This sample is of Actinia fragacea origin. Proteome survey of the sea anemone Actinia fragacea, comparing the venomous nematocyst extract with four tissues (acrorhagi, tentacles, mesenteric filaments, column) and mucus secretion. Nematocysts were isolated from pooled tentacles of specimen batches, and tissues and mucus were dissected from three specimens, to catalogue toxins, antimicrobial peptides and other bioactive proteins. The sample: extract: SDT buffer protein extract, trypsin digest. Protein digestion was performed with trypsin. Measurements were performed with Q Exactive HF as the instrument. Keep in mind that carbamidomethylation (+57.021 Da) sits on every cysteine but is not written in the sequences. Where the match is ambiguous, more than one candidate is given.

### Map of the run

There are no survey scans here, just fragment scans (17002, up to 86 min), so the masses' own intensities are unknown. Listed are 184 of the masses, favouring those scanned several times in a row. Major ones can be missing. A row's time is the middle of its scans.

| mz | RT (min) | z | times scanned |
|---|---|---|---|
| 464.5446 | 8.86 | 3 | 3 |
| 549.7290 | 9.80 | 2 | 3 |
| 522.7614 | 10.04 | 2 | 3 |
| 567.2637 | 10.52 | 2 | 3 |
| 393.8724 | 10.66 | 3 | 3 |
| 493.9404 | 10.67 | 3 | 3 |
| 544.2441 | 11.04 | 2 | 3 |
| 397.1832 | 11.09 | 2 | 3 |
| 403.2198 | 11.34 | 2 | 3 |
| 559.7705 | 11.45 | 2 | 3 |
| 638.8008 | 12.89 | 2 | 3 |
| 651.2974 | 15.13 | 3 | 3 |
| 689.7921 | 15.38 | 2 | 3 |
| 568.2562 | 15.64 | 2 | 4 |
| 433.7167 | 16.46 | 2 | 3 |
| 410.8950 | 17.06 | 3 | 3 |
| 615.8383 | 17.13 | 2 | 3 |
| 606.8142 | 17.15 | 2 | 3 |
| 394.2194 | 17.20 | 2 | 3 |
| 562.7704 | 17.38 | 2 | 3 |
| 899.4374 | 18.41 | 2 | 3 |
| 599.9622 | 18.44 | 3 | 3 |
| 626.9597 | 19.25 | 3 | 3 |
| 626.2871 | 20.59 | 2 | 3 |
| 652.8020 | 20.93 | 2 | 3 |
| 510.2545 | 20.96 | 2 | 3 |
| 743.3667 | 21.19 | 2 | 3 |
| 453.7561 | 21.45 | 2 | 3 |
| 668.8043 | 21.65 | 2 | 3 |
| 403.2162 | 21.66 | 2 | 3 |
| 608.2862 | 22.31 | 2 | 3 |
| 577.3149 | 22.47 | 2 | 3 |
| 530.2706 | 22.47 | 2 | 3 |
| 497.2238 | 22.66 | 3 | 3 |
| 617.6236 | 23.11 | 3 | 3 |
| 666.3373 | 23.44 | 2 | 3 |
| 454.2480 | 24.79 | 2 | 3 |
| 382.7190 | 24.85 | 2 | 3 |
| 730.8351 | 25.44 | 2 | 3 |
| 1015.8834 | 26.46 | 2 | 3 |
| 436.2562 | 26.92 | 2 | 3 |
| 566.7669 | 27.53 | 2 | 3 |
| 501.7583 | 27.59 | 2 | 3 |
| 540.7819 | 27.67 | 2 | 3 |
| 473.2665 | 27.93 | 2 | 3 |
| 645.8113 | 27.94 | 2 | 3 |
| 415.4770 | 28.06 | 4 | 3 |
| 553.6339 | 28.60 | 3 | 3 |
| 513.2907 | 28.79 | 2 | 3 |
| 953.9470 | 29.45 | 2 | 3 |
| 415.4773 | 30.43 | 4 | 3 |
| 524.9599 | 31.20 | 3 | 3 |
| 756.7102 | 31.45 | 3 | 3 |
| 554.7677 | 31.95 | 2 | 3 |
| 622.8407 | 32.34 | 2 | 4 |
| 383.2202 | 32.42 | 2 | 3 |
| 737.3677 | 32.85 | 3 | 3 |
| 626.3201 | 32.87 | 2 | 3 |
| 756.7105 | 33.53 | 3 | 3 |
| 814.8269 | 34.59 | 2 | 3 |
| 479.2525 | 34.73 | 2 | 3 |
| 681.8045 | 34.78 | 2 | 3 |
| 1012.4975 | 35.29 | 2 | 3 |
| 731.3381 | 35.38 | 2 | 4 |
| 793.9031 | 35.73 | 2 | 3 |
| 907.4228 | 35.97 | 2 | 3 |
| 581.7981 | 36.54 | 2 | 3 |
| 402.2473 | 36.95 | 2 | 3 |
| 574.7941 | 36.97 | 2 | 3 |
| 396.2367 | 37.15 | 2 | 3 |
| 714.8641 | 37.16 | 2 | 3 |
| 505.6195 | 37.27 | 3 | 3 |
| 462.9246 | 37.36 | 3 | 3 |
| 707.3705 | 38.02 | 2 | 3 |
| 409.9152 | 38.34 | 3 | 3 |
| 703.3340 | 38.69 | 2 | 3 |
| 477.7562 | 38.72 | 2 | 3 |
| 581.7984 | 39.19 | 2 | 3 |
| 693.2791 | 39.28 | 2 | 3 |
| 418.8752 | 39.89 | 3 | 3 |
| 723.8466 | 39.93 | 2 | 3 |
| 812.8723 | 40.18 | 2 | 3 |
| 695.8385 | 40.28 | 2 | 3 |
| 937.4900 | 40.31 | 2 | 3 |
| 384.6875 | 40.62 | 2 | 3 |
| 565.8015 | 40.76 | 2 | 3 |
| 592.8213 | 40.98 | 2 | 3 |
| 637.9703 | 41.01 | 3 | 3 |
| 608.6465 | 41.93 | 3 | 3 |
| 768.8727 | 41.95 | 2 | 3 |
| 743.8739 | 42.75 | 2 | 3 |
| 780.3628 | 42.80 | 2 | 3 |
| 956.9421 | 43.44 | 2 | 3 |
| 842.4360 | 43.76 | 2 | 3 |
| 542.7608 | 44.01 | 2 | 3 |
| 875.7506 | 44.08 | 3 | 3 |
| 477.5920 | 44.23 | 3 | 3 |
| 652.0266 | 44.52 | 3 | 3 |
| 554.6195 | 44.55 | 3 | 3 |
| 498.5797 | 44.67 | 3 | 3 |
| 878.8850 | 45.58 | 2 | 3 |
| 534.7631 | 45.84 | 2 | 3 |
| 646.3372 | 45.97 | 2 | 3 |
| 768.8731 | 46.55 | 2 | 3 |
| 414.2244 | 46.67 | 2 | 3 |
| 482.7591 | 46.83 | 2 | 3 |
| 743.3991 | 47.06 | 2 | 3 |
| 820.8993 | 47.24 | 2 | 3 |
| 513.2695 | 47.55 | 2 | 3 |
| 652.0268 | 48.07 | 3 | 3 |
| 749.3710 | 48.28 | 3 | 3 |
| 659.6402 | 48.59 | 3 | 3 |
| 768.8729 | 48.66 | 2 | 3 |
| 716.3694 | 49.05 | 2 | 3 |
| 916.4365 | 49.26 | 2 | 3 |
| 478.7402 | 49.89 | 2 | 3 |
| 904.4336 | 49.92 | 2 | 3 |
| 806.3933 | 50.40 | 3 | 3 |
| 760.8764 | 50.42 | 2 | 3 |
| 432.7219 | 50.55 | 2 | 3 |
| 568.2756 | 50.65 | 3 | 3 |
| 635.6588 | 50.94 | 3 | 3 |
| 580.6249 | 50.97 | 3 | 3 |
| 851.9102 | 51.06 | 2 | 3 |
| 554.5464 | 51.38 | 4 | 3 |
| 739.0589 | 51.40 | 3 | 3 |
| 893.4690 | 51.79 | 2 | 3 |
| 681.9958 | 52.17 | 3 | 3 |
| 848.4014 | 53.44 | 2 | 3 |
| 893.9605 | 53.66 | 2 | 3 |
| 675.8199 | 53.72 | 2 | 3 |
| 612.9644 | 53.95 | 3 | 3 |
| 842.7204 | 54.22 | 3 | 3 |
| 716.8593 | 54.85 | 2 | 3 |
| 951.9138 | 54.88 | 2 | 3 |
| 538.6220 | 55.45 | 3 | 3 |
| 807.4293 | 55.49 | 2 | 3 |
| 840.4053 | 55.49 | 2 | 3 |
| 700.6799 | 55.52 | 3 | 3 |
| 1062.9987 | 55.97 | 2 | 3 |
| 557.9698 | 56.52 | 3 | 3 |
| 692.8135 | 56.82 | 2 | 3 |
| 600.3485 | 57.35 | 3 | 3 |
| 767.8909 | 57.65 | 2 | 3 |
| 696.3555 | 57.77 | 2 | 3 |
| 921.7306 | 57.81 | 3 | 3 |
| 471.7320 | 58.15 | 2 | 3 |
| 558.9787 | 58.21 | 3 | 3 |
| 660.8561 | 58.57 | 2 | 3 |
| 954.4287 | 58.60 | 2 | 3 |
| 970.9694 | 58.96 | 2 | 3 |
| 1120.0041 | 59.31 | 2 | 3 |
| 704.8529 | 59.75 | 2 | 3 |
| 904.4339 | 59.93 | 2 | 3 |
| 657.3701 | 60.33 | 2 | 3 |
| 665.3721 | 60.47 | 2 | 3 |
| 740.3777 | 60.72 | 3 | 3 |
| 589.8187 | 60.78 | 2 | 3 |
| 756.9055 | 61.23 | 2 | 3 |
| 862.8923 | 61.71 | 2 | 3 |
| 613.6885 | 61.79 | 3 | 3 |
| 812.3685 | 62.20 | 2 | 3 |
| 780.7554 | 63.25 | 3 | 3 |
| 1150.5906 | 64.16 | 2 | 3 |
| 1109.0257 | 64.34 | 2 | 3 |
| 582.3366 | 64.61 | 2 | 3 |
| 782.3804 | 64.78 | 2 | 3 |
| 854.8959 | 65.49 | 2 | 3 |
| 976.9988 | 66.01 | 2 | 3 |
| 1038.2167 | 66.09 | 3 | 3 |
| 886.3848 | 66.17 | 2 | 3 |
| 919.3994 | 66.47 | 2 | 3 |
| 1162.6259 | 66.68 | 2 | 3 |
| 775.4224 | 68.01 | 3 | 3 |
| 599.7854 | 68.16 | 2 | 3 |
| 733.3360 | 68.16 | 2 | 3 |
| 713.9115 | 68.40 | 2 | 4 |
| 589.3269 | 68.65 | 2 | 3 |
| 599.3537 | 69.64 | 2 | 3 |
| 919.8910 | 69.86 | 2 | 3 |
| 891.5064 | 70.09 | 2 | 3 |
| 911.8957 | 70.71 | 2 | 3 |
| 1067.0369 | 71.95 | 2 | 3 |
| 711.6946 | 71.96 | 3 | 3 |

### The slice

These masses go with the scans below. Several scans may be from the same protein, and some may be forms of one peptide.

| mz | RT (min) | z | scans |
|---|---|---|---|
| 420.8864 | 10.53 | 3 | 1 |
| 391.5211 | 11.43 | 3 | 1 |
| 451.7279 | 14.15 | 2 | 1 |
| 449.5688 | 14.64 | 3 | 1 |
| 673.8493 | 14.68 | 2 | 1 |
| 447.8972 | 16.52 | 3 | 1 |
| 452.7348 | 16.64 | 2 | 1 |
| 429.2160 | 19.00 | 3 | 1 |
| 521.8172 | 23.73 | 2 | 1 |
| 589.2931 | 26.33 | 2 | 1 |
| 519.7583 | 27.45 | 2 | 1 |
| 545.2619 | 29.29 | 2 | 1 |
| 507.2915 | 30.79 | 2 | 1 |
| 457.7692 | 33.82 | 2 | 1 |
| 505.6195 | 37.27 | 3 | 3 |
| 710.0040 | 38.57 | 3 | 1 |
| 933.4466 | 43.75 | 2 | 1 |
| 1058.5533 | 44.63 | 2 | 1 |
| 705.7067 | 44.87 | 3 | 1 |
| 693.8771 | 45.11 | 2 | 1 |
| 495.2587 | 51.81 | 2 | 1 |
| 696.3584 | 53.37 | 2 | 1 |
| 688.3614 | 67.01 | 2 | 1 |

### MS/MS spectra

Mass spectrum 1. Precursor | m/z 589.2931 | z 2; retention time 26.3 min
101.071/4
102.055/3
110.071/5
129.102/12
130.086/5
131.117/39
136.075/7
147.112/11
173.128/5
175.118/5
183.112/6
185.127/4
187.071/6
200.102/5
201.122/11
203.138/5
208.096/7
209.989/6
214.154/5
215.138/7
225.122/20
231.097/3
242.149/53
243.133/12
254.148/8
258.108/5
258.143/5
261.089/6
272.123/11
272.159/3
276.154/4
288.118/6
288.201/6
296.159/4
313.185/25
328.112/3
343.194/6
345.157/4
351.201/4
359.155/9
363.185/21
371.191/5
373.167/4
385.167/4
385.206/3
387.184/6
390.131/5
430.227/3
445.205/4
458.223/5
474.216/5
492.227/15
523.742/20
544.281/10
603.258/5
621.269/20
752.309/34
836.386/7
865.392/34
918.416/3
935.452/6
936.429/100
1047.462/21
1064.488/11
Proposed sequence: IQALMEESEK
ID confidence: almost certain, 99%
From: GRIP and coiled-coil domain-containing protein 2-like (LOC116301995, A0A6P8IJG5, Actinia tenebrosa)
Fragment ions: 101.071 imm Q; 102.055 imm E; 129.102 y1-H2O; 130.086 y1-NH3; 147.112 y1; 185.127 int. AL; 200.102 int. QA; 214.154 a2; 225.122 b2-NH3; 242.149 b2; 258.143 y2-H2O; 261.089 int. ME; 276.154 y2; 296.159 b3-NH3; 313.185 b3; 363.185 y3; 390.131 int. MEE; 474.216 y4-H2O; 492.227 y4; 523.742 y9-H2O^2+; 603.258 y5-H2O; 621.269 y5; 752.309 y6; 865.392 y7; 918.416 y8-H2O; 936.429 y8; 1047.462 y9-NH3; 1064.488 y9

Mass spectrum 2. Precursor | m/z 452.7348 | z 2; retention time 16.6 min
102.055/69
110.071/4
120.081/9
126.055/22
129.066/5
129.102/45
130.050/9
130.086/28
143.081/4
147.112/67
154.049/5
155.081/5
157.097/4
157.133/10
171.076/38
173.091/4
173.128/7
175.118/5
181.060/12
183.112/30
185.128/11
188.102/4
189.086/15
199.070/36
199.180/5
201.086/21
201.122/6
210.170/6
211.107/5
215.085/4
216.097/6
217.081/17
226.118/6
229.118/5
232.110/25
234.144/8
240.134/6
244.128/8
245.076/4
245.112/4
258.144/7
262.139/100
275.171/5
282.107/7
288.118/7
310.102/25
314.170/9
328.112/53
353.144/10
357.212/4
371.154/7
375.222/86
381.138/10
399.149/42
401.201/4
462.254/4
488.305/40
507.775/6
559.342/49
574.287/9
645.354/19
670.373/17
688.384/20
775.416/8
Proposed sequence: ESEAIIDK
ID confidence: almost certain, 99%
From: GRIP and coiled-coil domain-containing protein 2-like (LOC116301995, A0A6P8IJG5, Actinia tenebrosa)
Fragment ions: 102.055 a1; 129.102 y1-H2O; 130.086 y1-NH3; 147.112 y1; 157.133 int. AI-CO; 173.091 int. EA-CO; 185.128 int. AI; 189.086 a2; 199.070 b2-H2O; 201.086 int. EA; 201.122 int. ID-CO; 217.081 b2; 229.118 int. ID; 244.128 y2-H2O; 245.112 y2-NH3; 262.139 y2; 288.118 int. SEA; 314.170 int. EAI; 328.112 b3-H2O; 357.212 y3-H2O; 375.222 y3; 399.149 b4-H2O; 401.201 int. SEAI; 488.305 y4; 559.342 y5; 670.373 y6-H2O; 688.384 y6; 775.416 y7

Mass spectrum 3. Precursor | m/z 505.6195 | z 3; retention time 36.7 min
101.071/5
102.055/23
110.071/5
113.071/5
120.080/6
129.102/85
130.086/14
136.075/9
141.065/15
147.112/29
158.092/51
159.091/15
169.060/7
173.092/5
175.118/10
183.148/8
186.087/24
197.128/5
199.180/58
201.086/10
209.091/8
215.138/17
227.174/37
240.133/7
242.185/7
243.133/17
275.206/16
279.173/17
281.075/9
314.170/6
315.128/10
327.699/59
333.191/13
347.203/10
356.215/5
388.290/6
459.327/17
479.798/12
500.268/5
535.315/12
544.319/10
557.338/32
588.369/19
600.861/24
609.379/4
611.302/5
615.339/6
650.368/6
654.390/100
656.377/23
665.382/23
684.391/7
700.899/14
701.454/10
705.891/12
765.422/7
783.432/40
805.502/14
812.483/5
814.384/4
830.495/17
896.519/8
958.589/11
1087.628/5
Proposed sequence: NAELEKELEALKK
ID confidence: almost certain, 99%
From: GRIP and coiled-coil domain-containing protein 2-like (LOC116301995, A0A6P8IJG5, Actinia tenebrosa)
Fragment ions: 102.055 imm E; 129.102 y1-H2O; 130.086 y1-NH3; 147.112 y1; 158.092 a2; 169.060 b2-NH3; 186.087 b2; 275.206 y2; 314.170 int. AEL; 315.128 b3; 388.290 y3; 459.327 y4; 479.798 y8^2+; 500.268 int. ELEK; 535.315 y9-H2O^2+; 544.319 y9^2+; 588.369 y5; 600.861 y10^2+; 656.377 y11-H2O^2+; 665.382 y11^2+; 700.899 y12^2+; 701.454 y6; 812.483 y7-H2O; 814.384 b7; 830.495 y7; 958.589 y8; 1087.628 y9

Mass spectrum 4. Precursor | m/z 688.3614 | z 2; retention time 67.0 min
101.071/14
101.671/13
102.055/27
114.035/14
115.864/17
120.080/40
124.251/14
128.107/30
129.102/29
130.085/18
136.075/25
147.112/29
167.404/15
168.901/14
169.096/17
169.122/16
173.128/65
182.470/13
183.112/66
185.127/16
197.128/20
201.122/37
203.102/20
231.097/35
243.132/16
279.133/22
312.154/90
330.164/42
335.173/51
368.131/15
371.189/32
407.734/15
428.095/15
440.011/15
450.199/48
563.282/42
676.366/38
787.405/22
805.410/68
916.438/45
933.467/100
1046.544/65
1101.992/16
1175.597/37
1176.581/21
Proposed sequence: VTELQEIIDGMK
ID confidence: almost certain, 99%
From: GRIP and coiled-coil domain-containing protein 2-like (LOC116301995, A0A6P8IJG5, Actinia tenebrosa)
Fragment ions: 101.071 imm Q; 102.055 imm E; 129.102 y1-H2O; 130.085 y1-NH3; 147.112 y1; 173.128 a2; 183.112 b2-H2O; 201.122 b2; 203.102 int. TE-CO; 231.097 int. TE; 243.132 int. EL; 312.154 b3-H2O; 330.164 b3; 335.173 y3; 371.189 int. ELQ; 450.199 y4; 563.282 y5; 676.366 y6; 787.405 y7-H2O; 805.410 y7; 916.438 y8-NH3; 933.467 y8; 1046.544 y9; 1175.597 y10

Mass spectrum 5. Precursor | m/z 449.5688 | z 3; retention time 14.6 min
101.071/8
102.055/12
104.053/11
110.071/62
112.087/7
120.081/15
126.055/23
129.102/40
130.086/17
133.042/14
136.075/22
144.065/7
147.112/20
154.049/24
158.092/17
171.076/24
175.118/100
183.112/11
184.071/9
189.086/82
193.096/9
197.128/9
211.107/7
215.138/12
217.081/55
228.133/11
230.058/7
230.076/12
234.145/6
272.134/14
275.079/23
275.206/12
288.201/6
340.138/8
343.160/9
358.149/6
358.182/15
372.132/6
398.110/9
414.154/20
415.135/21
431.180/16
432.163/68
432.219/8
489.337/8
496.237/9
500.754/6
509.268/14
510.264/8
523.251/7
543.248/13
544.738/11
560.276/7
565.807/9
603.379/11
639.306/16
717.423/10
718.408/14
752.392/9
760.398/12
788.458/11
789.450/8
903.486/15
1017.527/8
Proposed sequence: SELNDANNTLKK
ID confidence: almost certain, 99%
From: GRIP and coiled-coil domain-containing protein 2-like (LOC116301995, A0A6P8IJG5, Actinia tenebrosa)
Fragment ions: 102.055 imm E; 129.102 y1-H2O; 130.086 y1-NH3; 147.112 y1; 189.086 a2; 217.081 b2; 275.206 y2; 343.160 int. LND; 489.337 y4; 500.754 y9-NH3^2+; 509.268 y9^2+; 565.807 y10^2+; 603.379 y5; 717.423 y6; 788.458 y7; 903.486 y8; 1017.527 y9

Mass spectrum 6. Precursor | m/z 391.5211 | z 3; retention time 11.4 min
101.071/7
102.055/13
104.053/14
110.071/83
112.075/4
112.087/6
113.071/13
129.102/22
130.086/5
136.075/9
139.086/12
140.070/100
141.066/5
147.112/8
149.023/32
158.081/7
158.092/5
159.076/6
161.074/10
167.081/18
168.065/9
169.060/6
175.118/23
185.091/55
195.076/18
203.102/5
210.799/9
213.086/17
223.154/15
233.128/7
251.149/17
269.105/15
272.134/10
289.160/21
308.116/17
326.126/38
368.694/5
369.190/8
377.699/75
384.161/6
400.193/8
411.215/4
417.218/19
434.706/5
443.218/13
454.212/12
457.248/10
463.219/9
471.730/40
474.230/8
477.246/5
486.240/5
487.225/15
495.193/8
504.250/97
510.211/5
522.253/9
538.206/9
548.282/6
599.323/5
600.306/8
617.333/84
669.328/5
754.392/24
Proposed sequence: ETGMHLSQNR
ID confidence: almost certain, 99%
From: GRIP and coiled-coil domain-containing protein 2-like (LOC116301995, A0A6P8IJG5, Actinia tenebrosa)
Fragment ions: 101.071 imm Q; 102.055 a1; 104.053 imm M; 110.071 imm H; 112.087 imm R-NH3; 141.066 int. TG-H2O; 158.092 y1-NH3; 159.076 int. TG; 175.118 y1; 203.102 a2; 213.086 b2-H2O; 223.154 int. HL-CO; 251.149 int. HL; 269.105 int. MH; 272.134 y2-NH3; 289.160 y2; 326.126 int. GMH; 368.694 y6-H2O^2+; 369.190 y6-NH3^2+; 377.699 y6^2+; 400.193 y3-NH3; 417.218 y3; 434.706 y7-NH3^2+; 443.218 y7^2+; 463.219 y8-NH3^2+; 471.730 y8^2+; 486.240 y4-H2O; 487.225 y4-NH3; 504.250 y4; 522.253 y9^2+; 538.206 b5-H2O; 599.323 y5-H2O; 600.306 y5-NH3; 617.333 y5; 754.392 y6

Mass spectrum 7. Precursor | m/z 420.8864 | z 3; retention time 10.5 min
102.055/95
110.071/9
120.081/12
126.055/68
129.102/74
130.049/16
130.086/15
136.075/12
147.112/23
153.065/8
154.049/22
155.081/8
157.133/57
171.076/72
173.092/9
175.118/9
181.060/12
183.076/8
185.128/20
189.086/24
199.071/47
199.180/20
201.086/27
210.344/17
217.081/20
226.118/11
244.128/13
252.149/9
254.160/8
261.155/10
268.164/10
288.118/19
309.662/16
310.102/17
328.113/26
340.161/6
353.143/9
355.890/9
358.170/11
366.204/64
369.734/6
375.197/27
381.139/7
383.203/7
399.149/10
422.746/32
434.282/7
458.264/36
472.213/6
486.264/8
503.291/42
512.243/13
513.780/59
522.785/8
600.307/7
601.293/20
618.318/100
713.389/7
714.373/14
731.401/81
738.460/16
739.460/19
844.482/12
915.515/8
Relative to scan 2, this peptide measures about 356.18 Da heavier. Shared peaks include that scan's b2 and y1. Shifted by that mass: that scan's y2 to 618.318 (y5 here), y3 to 731.401 (y6 here), y4 to 844.482 (y7 here), y5 to 915.515 (y8 here).
Proposed sequence: ESEAIIDKNNK
ID confidence: almost certain, 99%
From: GRIP and coiled-coil domain-containing protein 2-like (LOC116301995, A0A6P8IJG5, Actinia tenebrosa)
Fragment ions: 102.055 a1; 129.102 y1-H2O; 130.086 y1-NH3; 147.112 y1; 157.133 int. AI-CO; 173.092 int. EA-CO; 183.076 int. EA-H2O; 185.128 int. AI; 189.086 a2; 199.071 b2-H2O; 201.086 int. EA; 217.081 b2; 244.128 y2-NH3; 252.149 y4^2+; 261.155 y2; 288.118 int. SEA; 309.662 y5^2+; 328.113 b3-H2O; 358.170 y3-NH3; 366.204 y6^2+; 375.197 y3; 399.149 b4-H2O; 422.746 y7^2+; 458.264 y8^2+; 472.213 int. DKNN; 486.264 y4-NH3; 503.291 y4; 513.780 y9-H2O^2+; 522.785 y9^2+; 600.307 y5-H2O; 601.293 y5-NH3; 618.318 y5; 713.389 y6-H2O; 714.373 y6-NH3; 731.401 y6; 844.482 y7; 915.515 y8

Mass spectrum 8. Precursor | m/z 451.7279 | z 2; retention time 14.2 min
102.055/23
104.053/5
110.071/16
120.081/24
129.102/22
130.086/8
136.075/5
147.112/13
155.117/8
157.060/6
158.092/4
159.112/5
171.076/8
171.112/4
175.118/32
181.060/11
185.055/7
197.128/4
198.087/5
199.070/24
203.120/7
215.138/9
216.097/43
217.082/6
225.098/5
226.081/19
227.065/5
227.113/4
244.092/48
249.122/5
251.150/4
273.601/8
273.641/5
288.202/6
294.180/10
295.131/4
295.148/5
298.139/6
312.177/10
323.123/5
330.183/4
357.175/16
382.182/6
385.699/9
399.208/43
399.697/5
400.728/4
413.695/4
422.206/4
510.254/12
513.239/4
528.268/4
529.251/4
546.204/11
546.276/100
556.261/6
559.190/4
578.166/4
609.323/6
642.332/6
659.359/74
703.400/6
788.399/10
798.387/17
Proposed sequence: NELFSHR
ID confidence: almost certain, 99%
From: GRIP and coiled-coil domain-containing protein 2-like (LOC116301995, A0A6P8IJG5, Actinia tenebrosa)
Fragment ions: 102.055 imm E; 110.071 imm H; 120.081 imm F; 158.092 y1-NH3; 175.118 y1; 216.097 a2; 225.098 int. SH; 226.081 b2-H2O; 227.065 b2-NH3; 244.092 b2; 273.641 y4^2+; 295.148 y2-NH3; 312.177 y2; 330.183 y5^2+; 357.175 b3; 382.182 y3-NH3; 385.699 y6-H2O^2+; 399.208 y3; 528.268 y4-H2O; 529.251 y4-NH3; 546.276 y4; 642.332 y5-NH3; 659.359 y5; 788.399 y6

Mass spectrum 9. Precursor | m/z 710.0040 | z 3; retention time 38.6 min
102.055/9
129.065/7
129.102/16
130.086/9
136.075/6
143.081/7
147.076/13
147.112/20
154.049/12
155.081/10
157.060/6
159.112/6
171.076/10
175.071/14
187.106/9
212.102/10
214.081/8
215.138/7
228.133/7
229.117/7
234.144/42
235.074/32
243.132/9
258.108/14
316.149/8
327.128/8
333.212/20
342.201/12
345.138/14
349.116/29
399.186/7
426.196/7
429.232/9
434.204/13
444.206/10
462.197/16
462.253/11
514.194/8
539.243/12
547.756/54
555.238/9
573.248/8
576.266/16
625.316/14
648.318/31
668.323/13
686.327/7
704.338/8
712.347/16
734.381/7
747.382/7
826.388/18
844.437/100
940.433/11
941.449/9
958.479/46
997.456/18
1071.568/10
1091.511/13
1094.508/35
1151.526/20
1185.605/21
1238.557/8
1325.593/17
Proposed sequence: SSTSVELVSSGPGNNSYEVSK
ID confidence: almost certain, 99%
From: GRIP and coiled-coil domain-containing protein 2-like (LOC116301995, A0A6P8IJG5, Actinia tenebrosa)
Fragment ions: 102.055 imm E; 129.102 y1-H2O; 130.086 y1-NH3; 136.075 imm Y; 147.076 a2; 147.112 y1; 155.081 int. GP; 157.060 b2-H2O; 159.112 int. SV-CO; 175.071 b2; 187.106 int. SV; 212.102 int. GPG; 215.138 int. EL-CO; 229.117 int. VE; 234.144 y2; 243.132 int. EL; 258.108 b3-H2O; 316.149 int. SVE; 333.212 y3; 342.201 int. VEL; 345.138 b4-H2O; 429.232 int. SVEL; 444.206 b5-H2O; 462.253 y4; 539.243 y10-NH3^2+; 547.756 y10^2+; 573.248 b6-H2O; 576.266 y11^2+; 625.316 y5; 686.327 b7-H2O; 704.338 b7; 712.347 y6; 826.388 y7; 940.433 y8; 997.456 y9; 1094.508 y10; 1151.526 y11; 1238.557 y12; 1325.593 y13
Probably mixed in: SM[+15.9949]NLNPVGSDLEK/2 at m/z 710.34, with 235.074 b2; 349.116 b3; 462.197 b4; 648.318 y6; 747.382 y7; 844.437 y8; 958.479 y9; 1071.568 y10; 1185.605 y11

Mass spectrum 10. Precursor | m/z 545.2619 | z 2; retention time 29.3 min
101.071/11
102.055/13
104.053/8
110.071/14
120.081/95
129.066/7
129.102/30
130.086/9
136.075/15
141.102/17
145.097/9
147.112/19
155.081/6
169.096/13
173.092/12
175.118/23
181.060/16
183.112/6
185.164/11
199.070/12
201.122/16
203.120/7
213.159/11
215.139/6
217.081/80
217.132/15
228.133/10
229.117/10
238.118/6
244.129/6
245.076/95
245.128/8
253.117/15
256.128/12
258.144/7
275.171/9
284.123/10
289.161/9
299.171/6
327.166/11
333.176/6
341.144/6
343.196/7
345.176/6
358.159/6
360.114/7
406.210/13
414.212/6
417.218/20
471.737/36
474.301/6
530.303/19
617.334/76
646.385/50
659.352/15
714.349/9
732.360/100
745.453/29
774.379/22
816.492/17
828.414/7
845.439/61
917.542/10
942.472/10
Proposed sequence: DELDSLQNR
ID confidence: almost certain, 99%
From: GRIP and coiled-coil domain-containing protein 2-like (LOC116301995, A0A6P8IJG5, Actinia tenebrosa)
Fragment ions: 101.071 imm Q; 102.055 imm E; 175.118 y1; 183.112 int. SL-H2O; 201.122 int. SL; 217.081 a2; 229.117 int. LD; 245.076 b2; 289.161 y2; 358.159 b3; 417.218 y3; 530.303 y4; 617.334 y5; 714.349 y6-H2O; 732.360 y6; 828.414 y7-NH3; 845.439 y7

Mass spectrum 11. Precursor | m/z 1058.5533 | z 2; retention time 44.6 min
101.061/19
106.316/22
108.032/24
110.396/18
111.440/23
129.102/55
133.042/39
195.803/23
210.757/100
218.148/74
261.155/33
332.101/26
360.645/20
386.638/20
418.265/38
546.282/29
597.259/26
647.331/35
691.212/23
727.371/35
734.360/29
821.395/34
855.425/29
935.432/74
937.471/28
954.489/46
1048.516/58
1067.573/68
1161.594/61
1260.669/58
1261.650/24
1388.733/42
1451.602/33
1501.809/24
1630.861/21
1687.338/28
Proposed sequence: KNNQELQVLLNSSNDSIAK via the M+1 peak
ID confidence: almost certain, 99%
From: GRIP and coiled-coil domain-containing protein 2-like (LOC116301995, A0A6P8IJG5, Actinia tenebrosa)
Fragment ions: 129.102 y1-H2O; 218.148 y2; 418.265 y4; 597.259 b5-NH3; 647.331 y6; 727.371 b6; 734.360 y7; 821.395 y8; 855.425 b7; 935.432 y9; 937.471 b8-NH3; 954.489 b8; 1048.516 y10; 1067.573 b9; 1161.594 y11; 1260.669 y12; 1388.733 y13; 1501.809 y14; 1630.861 y15

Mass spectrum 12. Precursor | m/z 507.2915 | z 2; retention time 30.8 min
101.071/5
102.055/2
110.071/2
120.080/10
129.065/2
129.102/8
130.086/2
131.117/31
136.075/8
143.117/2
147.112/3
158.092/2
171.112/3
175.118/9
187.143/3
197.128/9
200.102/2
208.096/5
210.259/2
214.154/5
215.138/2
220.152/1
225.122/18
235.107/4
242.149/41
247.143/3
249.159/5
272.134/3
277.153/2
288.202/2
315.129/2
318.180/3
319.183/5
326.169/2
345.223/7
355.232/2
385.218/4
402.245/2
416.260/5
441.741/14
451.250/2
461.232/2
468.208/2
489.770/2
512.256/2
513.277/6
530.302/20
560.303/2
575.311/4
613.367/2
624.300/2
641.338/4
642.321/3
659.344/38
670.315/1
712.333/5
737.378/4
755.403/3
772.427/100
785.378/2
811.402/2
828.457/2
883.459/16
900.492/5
Proposed sequence: LQIENAGLR
ID confidence: almost certain, 99%
From: GRIP and coiled-coil domain-containing protein 2-like (LOC116301995, A0A6P8IJG5, Actinia tenebrosa)
Fragment ions: 101.071 imm Q; 102.055 imm E; 129.065 int. AG; 143.117 int. GL-CO; 158.092 y1-NH3; 171.112 int. GL; 175.118 y1; 214.154 a2; 225.122 b2-NH3; 242.149 b2; 288.202 y2; 315.129 int. ENA; 345.223 y3; 355.232 b3; 416.260 y4; 441.741 y8-H2O^2+; 513.277 y5-NH3; 530.302 y5; 641.338 y6-H2O; 642.321 y6-NH3; 659.344 y6; 755.403 y7-NH3; 772.427 y7; 883.459 y8-NH3; 900.492 y8

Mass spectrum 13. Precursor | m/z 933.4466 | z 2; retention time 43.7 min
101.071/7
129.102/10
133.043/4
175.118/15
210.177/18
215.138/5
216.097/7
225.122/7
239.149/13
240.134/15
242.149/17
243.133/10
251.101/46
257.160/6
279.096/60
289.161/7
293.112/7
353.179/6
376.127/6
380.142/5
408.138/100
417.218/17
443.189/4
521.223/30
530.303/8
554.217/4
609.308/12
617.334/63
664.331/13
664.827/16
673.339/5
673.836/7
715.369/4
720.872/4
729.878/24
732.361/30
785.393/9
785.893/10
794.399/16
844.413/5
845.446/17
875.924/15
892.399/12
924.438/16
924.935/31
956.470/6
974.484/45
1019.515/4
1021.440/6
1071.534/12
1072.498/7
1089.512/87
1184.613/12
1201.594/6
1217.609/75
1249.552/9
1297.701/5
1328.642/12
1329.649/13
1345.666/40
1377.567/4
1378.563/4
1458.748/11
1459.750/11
Relative to scan 10, this peptide measures about 776.37 Da heavier. Shared peaks include that scan's y1, y2, y3, y4, y5, y6 and y7. Shifted by that mass: that scan's b2 to 1021.440 (b8 here).
Proposed sequence: DYELQKDELDSLQNR
ID confidence: almost certain, 99%
From: GRIP and coiled-coil domain-containing protein 2-like (LOC116301995, A0A6P8IJG5, Actinia tenebrosa)
Fragment ions: 101.071 imm Q; 175.118 y1; 215.138 int. EL-CO; 225.122 int. EL-H2O; 242.149 int. LQ; 243.133 int. EL; 251.101 a2; 257.160 int. QK; 279.096 b2; 289.161 y2; 293.112 int. YE; 380.142 a3; 408.138 b3; 417.218 y3; 521.223 b4; 530.303 y4; 609.308 y10^2+; 617.334 y5; 664.331 y11-H2O^2+; 664.827 y11-NH3^2+; 673.339 y11^2+; 673.836 y11^2+ 13C; 720.872 y12-H2O^2+; 729.878 y12^2+; 732.361 y6; 785.393 y13-H2O^2+; 785.893 y13-NH3^2+; 794.399 y13^2+; 845.446 y7; 875.924 y14^2+; 892.399 b7; 924.438 parent-H2O^2+; 924.935 parent-NH3^2+; 956.470 y8-H2O; 974.484 y8; 1021.440 b8; 1089.512 y9; 1217.609 y10; 1249.552 b10; 1328.642 y11-NH3; 1329.649 y11-NH3 13C; 1345.666 y11; 1458.748 y12; 1459.750 y12 13C

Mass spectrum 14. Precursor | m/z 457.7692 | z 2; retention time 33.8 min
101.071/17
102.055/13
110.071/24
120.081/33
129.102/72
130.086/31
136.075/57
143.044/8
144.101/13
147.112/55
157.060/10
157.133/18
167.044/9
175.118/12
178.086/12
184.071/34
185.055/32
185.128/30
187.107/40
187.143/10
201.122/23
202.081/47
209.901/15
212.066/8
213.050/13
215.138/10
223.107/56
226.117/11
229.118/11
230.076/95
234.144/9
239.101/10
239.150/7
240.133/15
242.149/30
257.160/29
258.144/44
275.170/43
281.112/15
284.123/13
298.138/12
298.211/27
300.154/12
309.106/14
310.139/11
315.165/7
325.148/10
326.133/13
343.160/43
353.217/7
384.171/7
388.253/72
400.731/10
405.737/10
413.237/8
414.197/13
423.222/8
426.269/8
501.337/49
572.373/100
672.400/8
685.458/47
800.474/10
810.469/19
Proposed sequence: NDLAILQK
ID confidence: almost certain, 99%
From: GRIP and coiled-coil domain-containing protein 2-like (LOC116301995, A0A6P8IJG5, Actinia tenebrosa)
Fragment ions: 101.071 imm Q; 129.102 y1-H2O; 130.086 y1-NH3; 147.112 y1; 157.133 int. LA-CO; 185.128 int. LA; 201.122 int. DL-CO; 202.081 a2; 212.066 b2-H2O; 213.050 b2-NH3; 229.118 int. DL; 230.076 b2; 242.149 int. LQ; 257.160 y2-H2O; 258.144 y2-NH3; 275.170 y2; 298.211 int. LAI; 300.154 int. DLA; 315.165 a3; 325.148 b3-H2O; 326.133 b3-NH3; 343.160 b3; 388.253 y3; 413.237 int. DLAI; 414.197 b4; 426.269 int. AILQ; 501.337 y4; 572.373 y5; 685.458 y6

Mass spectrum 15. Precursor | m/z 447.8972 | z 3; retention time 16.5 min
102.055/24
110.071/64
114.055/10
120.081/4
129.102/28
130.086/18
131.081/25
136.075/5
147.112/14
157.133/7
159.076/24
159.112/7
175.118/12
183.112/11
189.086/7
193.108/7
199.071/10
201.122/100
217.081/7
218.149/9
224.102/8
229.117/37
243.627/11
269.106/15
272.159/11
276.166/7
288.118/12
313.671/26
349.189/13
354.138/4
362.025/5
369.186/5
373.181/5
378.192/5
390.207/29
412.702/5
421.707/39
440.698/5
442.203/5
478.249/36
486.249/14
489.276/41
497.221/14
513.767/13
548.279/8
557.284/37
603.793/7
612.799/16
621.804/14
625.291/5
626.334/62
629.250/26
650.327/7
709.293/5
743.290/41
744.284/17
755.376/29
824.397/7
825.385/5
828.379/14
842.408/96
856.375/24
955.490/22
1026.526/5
Proposed sequence: VESALSEHVNTR
ID confidence: almost certain, 99%
From: GRIP and coiled-coil domain-containing protein 2-like (LOC116301995, A0A6P8IJG5, Actinia tenebrosa)
Fragment ions: 102.055 imm E; 110.071 imm H; 131.081 int. SA-CO; 159.076 int. SA; 175.118 y1; 189.086 int. ES-CO; 199.071 int. ES-H2O; 201.122 a2; 217.081 int. ES; 229.117 b2; 272.159 int. SAL; 276.166 y2; 288.118 int. ESA; 313.671 y5^2+; 354.138 int. SEH; 369.186 y6-H2O^2+; 373.181 y3-NH3; 378.192 y6^2+; 390.207 y3; 412.702 y7-H2O^2+; 421.707 y7^2+; 478.249 y8^2+; 489.276 y4; 513.767 y9^2+; 548.279 y10-H2O^2+; 557.284 y10^2+; 612.799 y11-H2O^2+; 621.804 y11^2+; 626.334 y5; 755.376 y6; 824.397 y7-H2O; 825.385 y7-NH3; 842.408 y7; 955.490 y8; 1026.526 y9

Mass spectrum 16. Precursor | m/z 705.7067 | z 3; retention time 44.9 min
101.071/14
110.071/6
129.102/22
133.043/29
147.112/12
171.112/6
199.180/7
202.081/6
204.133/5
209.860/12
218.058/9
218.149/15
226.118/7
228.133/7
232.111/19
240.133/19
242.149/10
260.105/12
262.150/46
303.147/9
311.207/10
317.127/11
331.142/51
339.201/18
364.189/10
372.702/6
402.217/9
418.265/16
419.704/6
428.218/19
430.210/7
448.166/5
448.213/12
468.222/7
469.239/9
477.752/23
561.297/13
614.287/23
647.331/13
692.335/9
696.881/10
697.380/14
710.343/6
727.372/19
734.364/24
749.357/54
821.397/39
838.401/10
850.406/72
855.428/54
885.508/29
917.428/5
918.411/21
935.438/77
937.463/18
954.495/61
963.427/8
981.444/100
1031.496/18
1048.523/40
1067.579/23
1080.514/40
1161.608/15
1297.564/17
Proposed sequence: KNNQELQVLLNSSNDSIAK
ID confidence: almost certain, 99%
From: GRIP and coiled-coil domain-containing protein 2-like (LOC116301995, A0A6P8IJG5, Actinia tenebrosa)
Fragment ions: 101.071 imm Q; 129.102 y1-H2O; 147.112 y1; 202.081 int. NS; 218.149 y2; 226.118 b2-NH3; 228.133 int. QV; 242.149 int. LQ; 364.189 b6^2+; 418.265 y4; 419.704 b7-NH3^2+; 428.218 b7^2+; 468.222 y9^2+; 469.239 b8-NH3^2+; 477.752 b8^2+; 614.287 b5; 647.331 y6; 710.343 b6-NH3; 727.372 b6; 734.364 y7; 821.397 y8; 838.401 b7-NH3; 855.428 b7; 917.428 y9-H2O; 918.411 y9-NH3; 935.438 y9; 937.463 b8-NH3; 954.495 b8; 1031.496 y10-NH3; 1048.523 y10; 1067.579 b9; 1161.608 y11

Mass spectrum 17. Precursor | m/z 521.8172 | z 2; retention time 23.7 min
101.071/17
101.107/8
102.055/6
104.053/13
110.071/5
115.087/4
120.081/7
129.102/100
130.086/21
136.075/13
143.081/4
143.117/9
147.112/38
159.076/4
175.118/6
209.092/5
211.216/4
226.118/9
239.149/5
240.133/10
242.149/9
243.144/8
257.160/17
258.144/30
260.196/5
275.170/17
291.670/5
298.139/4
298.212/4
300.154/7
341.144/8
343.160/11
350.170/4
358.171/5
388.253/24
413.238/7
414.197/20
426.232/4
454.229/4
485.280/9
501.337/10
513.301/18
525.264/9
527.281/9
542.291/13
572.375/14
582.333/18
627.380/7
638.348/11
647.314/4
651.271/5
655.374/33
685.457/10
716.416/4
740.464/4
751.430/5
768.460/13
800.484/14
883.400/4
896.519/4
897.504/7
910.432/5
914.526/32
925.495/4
Relative to scan 14, this peptide measures about 128.10 Da heavier. Recurring here: scan 14's y1, y2, y3, y4, y5 and y6. Moved by the same mass: scan 14's b2 to 358.171 (b3 here), b4 to 542.291 (b5 here).
Proposed sequence: KNDLAILQK
ID confidence: almost certain, 99%
From: GRIP and coiled-coil domain-containing protein 2-like (LOC116301995, A0A6P8IJG5, Actinia tenebrosa)
Fragment ions: 101.071 imm Q; 101.107 a1; 129.102 y1-H2O; 130.086 y1-NH3; 147.112 y1; 226.118 b2-NH3; 242.149 int. LQ; 243.144 b2; 257.160 y2-H2O; 258.144 y2-NH3; 275.170 y2; 298.212 int. LAI; 300.154 int. DLA; 341.144 b3-NH3; 343.160 int. NDL; 358.171 b3; 388.253 y3; 413.238 int. DLAI; 414.197 int. NDLA; 454.229 b4-NH3; 501.337 y4; 513.301 parent-NH3^2+; 525.264 b5-NH3; 542.291 b5; 572.375 y5; 627.380 a6; 638.348 b6-NH3; 655.374 b6; 685.457 y6; 740.464 a7; 751.430 b7-NH3; 768.460 b7; 800.484 y7; 896.519 b8; 897.504 y8-NH3; 914.526 y8

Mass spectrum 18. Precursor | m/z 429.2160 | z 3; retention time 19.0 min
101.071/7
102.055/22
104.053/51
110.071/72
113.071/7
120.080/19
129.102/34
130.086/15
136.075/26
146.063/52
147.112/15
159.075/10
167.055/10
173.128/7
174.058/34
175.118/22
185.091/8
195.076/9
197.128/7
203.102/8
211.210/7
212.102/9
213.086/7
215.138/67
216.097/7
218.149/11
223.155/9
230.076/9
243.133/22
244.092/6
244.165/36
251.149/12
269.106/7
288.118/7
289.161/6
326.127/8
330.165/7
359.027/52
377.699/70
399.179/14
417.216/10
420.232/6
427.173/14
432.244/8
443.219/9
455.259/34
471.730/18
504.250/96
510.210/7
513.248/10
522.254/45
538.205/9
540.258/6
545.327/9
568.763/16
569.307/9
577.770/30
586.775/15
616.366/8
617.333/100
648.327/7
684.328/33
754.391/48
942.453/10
Compared with scan 6, this peptide measures about 113.08 Da heavier. The peaks in common include that scan's y3, y4, y5, y6, y6^2+, y7^2+, y8^2+ and y9^2+.
Proposed sequence: LETGMHLSQNR
ID confidence: almost certain, 99%
From: GRIP and coiled-coil domain-containing protein 2-like (LOC116301995, A0A6P8IJG5, Actinia tenebrosa)
Fragment ions: 101.071 imm Q; 102.055 imm E; 104.053 imm M; 110.071 imm H; 159.075 int. TG; 175.118 y1; 215.138 a2; 216.097 int. SQ; 223.155 int. HL-CO; 243.133 b2; 251.149 int. HL; 269.106 int. MH; 288.118 int. ETG; 289.161 y2; 326.127 int. GMH; 377.699 y6^2+; 417.216 y3; 427.173 int. TGMH; 443.219 y7^2+; 471.730 y8^2+; 504.250 y4; 513.248 y9-H2O^2+; 522.254 y9^2+; 577.770 y10-H2O^2+; 586.775 y10^2+; 617.333 y5; 754.391 y6; 942.453 y8

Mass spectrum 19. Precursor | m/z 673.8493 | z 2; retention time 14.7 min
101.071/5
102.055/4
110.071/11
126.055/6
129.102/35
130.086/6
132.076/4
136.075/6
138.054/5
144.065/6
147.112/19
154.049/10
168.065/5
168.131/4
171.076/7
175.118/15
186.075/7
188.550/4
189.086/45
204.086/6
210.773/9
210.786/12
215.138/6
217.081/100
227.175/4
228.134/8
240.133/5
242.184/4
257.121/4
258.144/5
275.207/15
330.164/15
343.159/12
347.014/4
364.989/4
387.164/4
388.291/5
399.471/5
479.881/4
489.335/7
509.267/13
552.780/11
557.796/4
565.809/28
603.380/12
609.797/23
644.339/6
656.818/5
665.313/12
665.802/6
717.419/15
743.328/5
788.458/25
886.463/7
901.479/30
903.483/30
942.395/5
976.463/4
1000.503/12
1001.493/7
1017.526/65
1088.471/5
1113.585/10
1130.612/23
The same neutral mass as scan 5, at another charge and at about the same time. The peaks in common include scan 5's y4, y5, y6, y7, y8, y9, y9^2+ and y10^2+.
Proposed sequence: SELNDANNTLKK
ID confidence: almost certain, 99%
From: GRIP and coiled-coil domain-containing protein 2-like (LOC116301995, A0A6P8IJG5, Actinia tenebrosa)
Fragment ions: 102.055 imm E; 129.102 y1-H2O; 130.086 y1-NH3; 147.112 y1; 189.086 a2; 215.138 int. TL; 217.081 b2; 228.134 int. LN; 242.184 int. LK; 275.207 y2; 330.164 b3; 343.159 int. LND; 388.291 y3; 489.335 y4; 509.267 y9^2+; 565.809 y10^2+; 603.380 y5; 717.419 y6; 788.458 y7; 886.463 y8-NH3; 903.483 y8; 1000.503 y9-NH3; 1017.526 y9; 1113.585 y10-NH3; 1130.612 y10

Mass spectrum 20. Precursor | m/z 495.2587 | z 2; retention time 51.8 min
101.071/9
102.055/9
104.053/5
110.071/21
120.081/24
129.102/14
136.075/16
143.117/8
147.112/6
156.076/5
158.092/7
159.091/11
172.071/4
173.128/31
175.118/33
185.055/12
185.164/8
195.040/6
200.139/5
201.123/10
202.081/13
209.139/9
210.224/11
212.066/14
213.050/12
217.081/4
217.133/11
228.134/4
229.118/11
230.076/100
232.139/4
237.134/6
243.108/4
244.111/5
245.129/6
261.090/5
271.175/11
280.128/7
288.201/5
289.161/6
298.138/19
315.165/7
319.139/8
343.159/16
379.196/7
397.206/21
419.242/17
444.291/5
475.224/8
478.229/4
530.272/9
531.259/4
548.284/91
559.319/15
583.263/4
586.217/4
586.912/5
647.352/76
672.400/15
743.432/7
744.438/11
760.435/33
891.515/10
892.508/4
Proposed sequence: DNLVEMLR
ID confidence: almost certain, 99%
From: GRIP and coiled-coil domain-containing protein 2-like (LOC116301995, A0A6P8IJG5, Actinia tenebrosa)
Fragment ions: 102.055 imm E; 104.053 imm M; 158.092 y1-NH3; 175.118 y1; 200.139 int. NL-CO; 201.123 int. VE-CO; 202.081 a2; 212.066 b2-H2O; 213.050 b2-NH3; 228.134 int. NL; 229.118 int. VE; 230.076 b2; 245.129 int. ML; 261.090 int. EM; 271.175 y2-NH3; 288.201 y2; 315.165 a3; 343.159 b3; 419.242 y3; 530.272 y4-H2O; 531.259 y4-NH3; 548.284 y4; 647.352 y5; 760.435 y6

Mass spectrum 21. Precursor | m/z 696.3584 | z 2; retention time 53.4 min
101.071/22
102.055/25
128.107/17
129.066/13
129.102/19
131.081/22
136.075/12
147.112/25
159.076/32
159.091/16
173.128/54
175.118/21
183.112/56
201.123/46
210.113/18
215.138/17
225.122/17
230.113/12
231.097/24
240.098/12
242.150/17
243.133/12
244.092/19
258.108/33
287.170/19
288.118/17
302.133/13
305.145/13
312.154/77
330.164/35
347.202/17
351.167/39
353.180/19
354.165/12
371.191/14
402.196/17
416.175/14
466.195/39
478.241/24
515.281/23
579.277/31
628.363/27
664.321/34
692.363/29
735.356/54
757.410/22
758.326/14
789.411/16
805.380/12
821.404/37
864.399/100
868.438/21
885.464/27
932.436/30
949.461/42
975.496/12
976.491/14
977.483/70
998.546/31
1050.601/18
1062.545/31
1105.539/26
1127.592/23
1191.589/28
Compared with scan 4, the neutral mass is about 15.99 Da heavier. The peaks in common include that scan's b2, b3 and y1. Shifted by that mass: that scan's y3 to 351.167, y4 to 466.195, y5 to 579.277, y6 to 692.363, y7 to 821.404.
Proposed sequence: VTELQEIIDGM[+15.9949]K
ID confidence: almost certain, 99%
From: GRIP and coiled-coil domain-containing protein 2-like (LOC116301995, A0A6P8IJG5, Actinia tenebrosa)
Fragment ions: 101.071 imm Q; 102.055 imm E; 129.102 y1-H2O; 147.112 y1; 173.128 a2; 183.112 b2-H2O; 201.123 b2; 287.170 y3-CH4SO; 312.154 b3-H2O; 330.164 b3; 351.167 y3; 353.180 int. ELQ-H2O; 371.191 int. ELQ; 402.196 y7-H2O^2+; 466.195 y4; 515.281 y5-CH4SO; 579.277 y5; 628.363 y6-CH4SO; 692.363 y6; 757.410 y7-CH4SO; 821.404 y7; 885.464 y8-CH4SO; 932.436 y8-NH3; 949.461 y8; 998.546 y9-CH4SO; 1062.545 y9; 1127.592 y10-CH4SO; 1191.589 y10
Probably mixed in: SAEQLEAWMATR/2 at m/z 696.83, with 159.076 b2; 175.118 y1; 288.118 b3; 347.202 y3; 416.175 b4; 478.241 y4; 664.321 y5; 735.356 y6; 864.399 y7; 977.483 y8; 1105.539 y9

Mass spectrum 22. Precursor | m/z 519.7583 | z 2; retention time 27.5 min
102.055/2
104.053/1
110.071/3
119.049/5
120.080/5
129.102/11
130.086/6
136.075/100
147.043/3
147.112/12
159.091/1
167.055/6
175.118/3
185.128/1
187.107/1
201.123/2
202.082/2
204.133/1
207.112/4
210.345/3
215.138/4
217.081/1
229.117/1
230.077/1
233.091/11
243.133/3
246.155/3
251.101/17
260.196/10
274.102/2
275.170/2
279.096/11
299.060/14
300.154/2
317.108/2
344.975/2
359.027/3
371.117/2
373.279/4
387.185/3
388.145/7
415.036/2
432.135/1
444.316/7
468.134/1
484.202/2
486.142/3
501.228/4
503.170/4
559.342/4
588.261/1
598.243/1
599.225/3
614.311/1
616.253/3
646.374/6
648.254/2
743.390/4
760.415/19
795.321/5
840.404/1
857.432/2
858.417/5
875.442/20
Proposed sequence: YDNSDALLK
ID confidence: almost certain, 99%
From: GRIP and coiled-coil domain-containing protein 2-like (LOC116301995, A0A6P8IJG5, Actinia tenebrosa)
Fragment ions: 129.102 y1-H2O; 130.086 y1-NH3; 136.075 imm Y; 147.112 y1; 185.128 int. AL; 202.082 int. NS; 230.077 int. DN; 251.101 a2; 260.196 y2; 274.102 int. SDA; 279.096 b2; 300.154 int. DAL; 317.108 int. DNS; 373.279 y3; 387.185 int. SDAL; 388.145 int. NSDA; 432.135 int. DNSD; 444.316 y4; 559.342 y5; 646.374 y6; 743.390 y7-NH3; 760.415 y7; 857.432 y8-H2O; 858.417 y8-NH3; 875.442 y8

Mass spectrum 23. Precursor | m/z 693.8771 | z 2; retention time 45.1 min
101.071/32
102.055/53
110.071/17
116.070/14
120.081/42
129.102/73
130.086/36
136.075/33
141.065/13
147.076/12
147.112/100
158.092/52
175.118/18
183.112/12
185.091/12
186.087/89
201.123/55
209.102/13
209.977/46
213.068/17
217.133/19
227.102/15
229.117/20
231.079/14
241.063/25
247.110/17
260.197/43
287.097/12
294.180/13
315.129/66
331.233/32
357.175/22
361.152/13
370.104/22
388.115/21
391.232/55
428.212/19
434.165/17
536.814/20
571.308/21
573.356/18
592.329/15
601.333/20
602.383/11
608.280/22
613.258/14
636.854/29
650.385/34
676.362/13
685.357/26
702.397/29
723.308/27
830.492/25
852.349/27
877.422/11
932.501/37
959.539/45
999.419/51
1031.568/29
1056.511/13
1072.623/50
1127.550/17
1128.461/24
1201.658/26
Relative to scan 3, this peptide measures about 128.10 Da lighter. The peaks in common include that scan's b2, b3 and y1. Moved by the same mass: scan 3's y3 to 260.197 (y2 here), y4 to 331.233 (y3 here), y6 to 573.356 (y5 here), y7 to 702.397 (y6 here), y8 to 830.492 (y7 here).
Proposed sequence: NAELEKELEALK
ID confidence: almost certain, 99%
From: GRIP and coiled-coil domain-containing protein 2-like (LOC116301995, A0A6P8IJG5, Actinia tenebrosa)
Fragment ions: 102.055 imm E; 129.102 y1-H2O; 130.086 y1-NH3; 147.112 y1; 158.092 a2; 186.087 b2; 260.197 y2; 315.129 b3; 331.233 y3; 428.212 b4; 536.814 y9^2+; 573.356 y5; 592.329 y10-H2O^2+; 601.333 y10^2+; 636.854 y11^2+; 685.357 b6; 702.397 y6; 830.492 y7; 959.539 y8; 1056.511 b9; 1072.623 y9; 1127.550 b10; 1201.658 y10

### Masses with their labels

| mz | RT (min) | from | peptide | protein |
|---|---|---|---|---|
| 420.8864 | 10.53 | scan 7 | ESEAIIDKNNK | GRIP and coiled-coil domain-containing protein 2-like (A0A6P8IJG5) |
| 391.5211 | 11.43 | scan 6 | ETGMHLSQNR | GRIP and coiled-coil domain-containing protein 2-like (A0A6P8IJG5) |
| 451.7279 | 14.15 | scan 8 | NELFSHR | GRIP and coiled-coil domain-containing protein 2-like (A0A6P8IJG5) |
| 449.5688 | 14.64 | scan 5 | SELNDANNTLKK | GRIP and coiled-coil domain-containing protein 2-like (A0A6P8IJG5) |
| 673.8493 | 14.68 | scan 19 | SELNDANNTLKK | GRIP and coiled-coil domain-containing protein 2-like (A0A6P8IJG5) |
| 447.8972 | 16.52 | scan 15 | VESALSEHVNTR | GRIP and coiled-coil domain-containing protein 2-like (A0A6P8IJG5) |
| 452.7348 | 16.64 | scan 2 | ESEAIIDK | GRIP and coiled-coil domain-containing protein 2-like (A0A6P8IJG5) |
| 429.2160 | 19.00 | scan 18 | LETGMHLSQNR | GRIP and coiled-coil domain-containing protein 2-like (A0A6P8IJG5) |
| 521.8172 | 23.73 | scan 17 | KNDLAILQK | GRIP and coiled-coil domain-containing protein 2-like (A0A6P8IJG5) |
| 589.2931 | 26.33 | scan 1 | IQALMEESEK | GRIP and coiled-coil domain-containing protein 2-like (A0A6P8IJG5) |
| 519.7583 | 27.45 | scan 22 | YDNSDALLK | GRIP and coiled-coil domain-containing protein 2-like (A0A6P8IJG5) |
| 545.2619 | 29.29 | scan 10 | DELDSLQNR | GRIP and coiled-coil domain-containing protein 2-like (A0A6P8IJG5) |
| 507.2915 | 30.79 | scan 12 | LQIENAGLR | GRIP and coiled-coil domain-containing protein 2-like (A0A6P8IJG5) |
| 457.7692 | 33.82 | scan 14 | NDLAILQK | GRIP and coiled-coil domain-containing protein 2-like (A0A6P8IJG5) |
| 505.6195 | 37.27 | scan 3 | NAELEKELEALKK | GRIP and coiled-coil domain-containing protein 2-like (A0A6P8IJG5) |
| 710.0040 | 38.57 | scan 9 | SSTSVELVSSGPGNNSYEVSK | GRIP and coiled-coil domain-containing protein 2-like (A0A6P8IJG5) |
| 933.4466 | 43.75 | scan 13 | DYELQKDELDSLQNR | GRIP and coiled-coil domain-containing protein 2-like (A0A6P8IJG5) |
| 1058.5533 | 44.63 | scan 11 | KNNQELQVLLNSSNDSIAK via the M+1 peak | GRIP and coiled-coil domain-containing protein 2-like (A0A6P8IJG5) |
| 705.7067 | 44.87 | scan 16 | KNNQELQVLLNSSNDSIAK | GRIP and coiled-coil domain-containing protein 2-like (A0A6P8IJG5) |
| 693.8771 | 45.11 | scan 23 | NAELEKELEALK | GRIP and coiled-coil domain-containing protein 2-like (A0A6P8IJG5) |
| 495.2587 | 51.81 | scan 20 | DNLVEMLR | GRIP and coiled-coil domain-containing protein 2-like (A0A6P8IJG5) |
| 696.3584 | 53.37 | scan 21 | VTELQEIIDGM[+15.9949]K | GRIP and coiled-coil domain-containing protein 2-like (A0A6P8IJG5) |
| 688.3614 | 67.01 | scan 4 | VTELQEIIDGMK | GRIP and coiled-coil domain-containing protein 2-like (A0A6P8IJG5) |

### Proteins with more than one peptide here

- Scans 1, 2, 3, 4, 5, 6, 7, 8, 9, 10, 11, 12, 13, 14, 15, 16, 17, 18, 19, 20, 21, 22 and 23: 20 peptides of GRIP and coiled-coil domain-containing protein 2-like (LOC116301995, A0A6P8IJG5, Actinia tenebrosa). These scans cover residues 1343-1352, 1417-1425, 1430-1440, 1455-1478, 1493-1507, 1548-1574, 1666-1677, 1689-1721, 1757-1765, 1855-1863, 1911-1917 and 1923-1934 of its 2836 residues.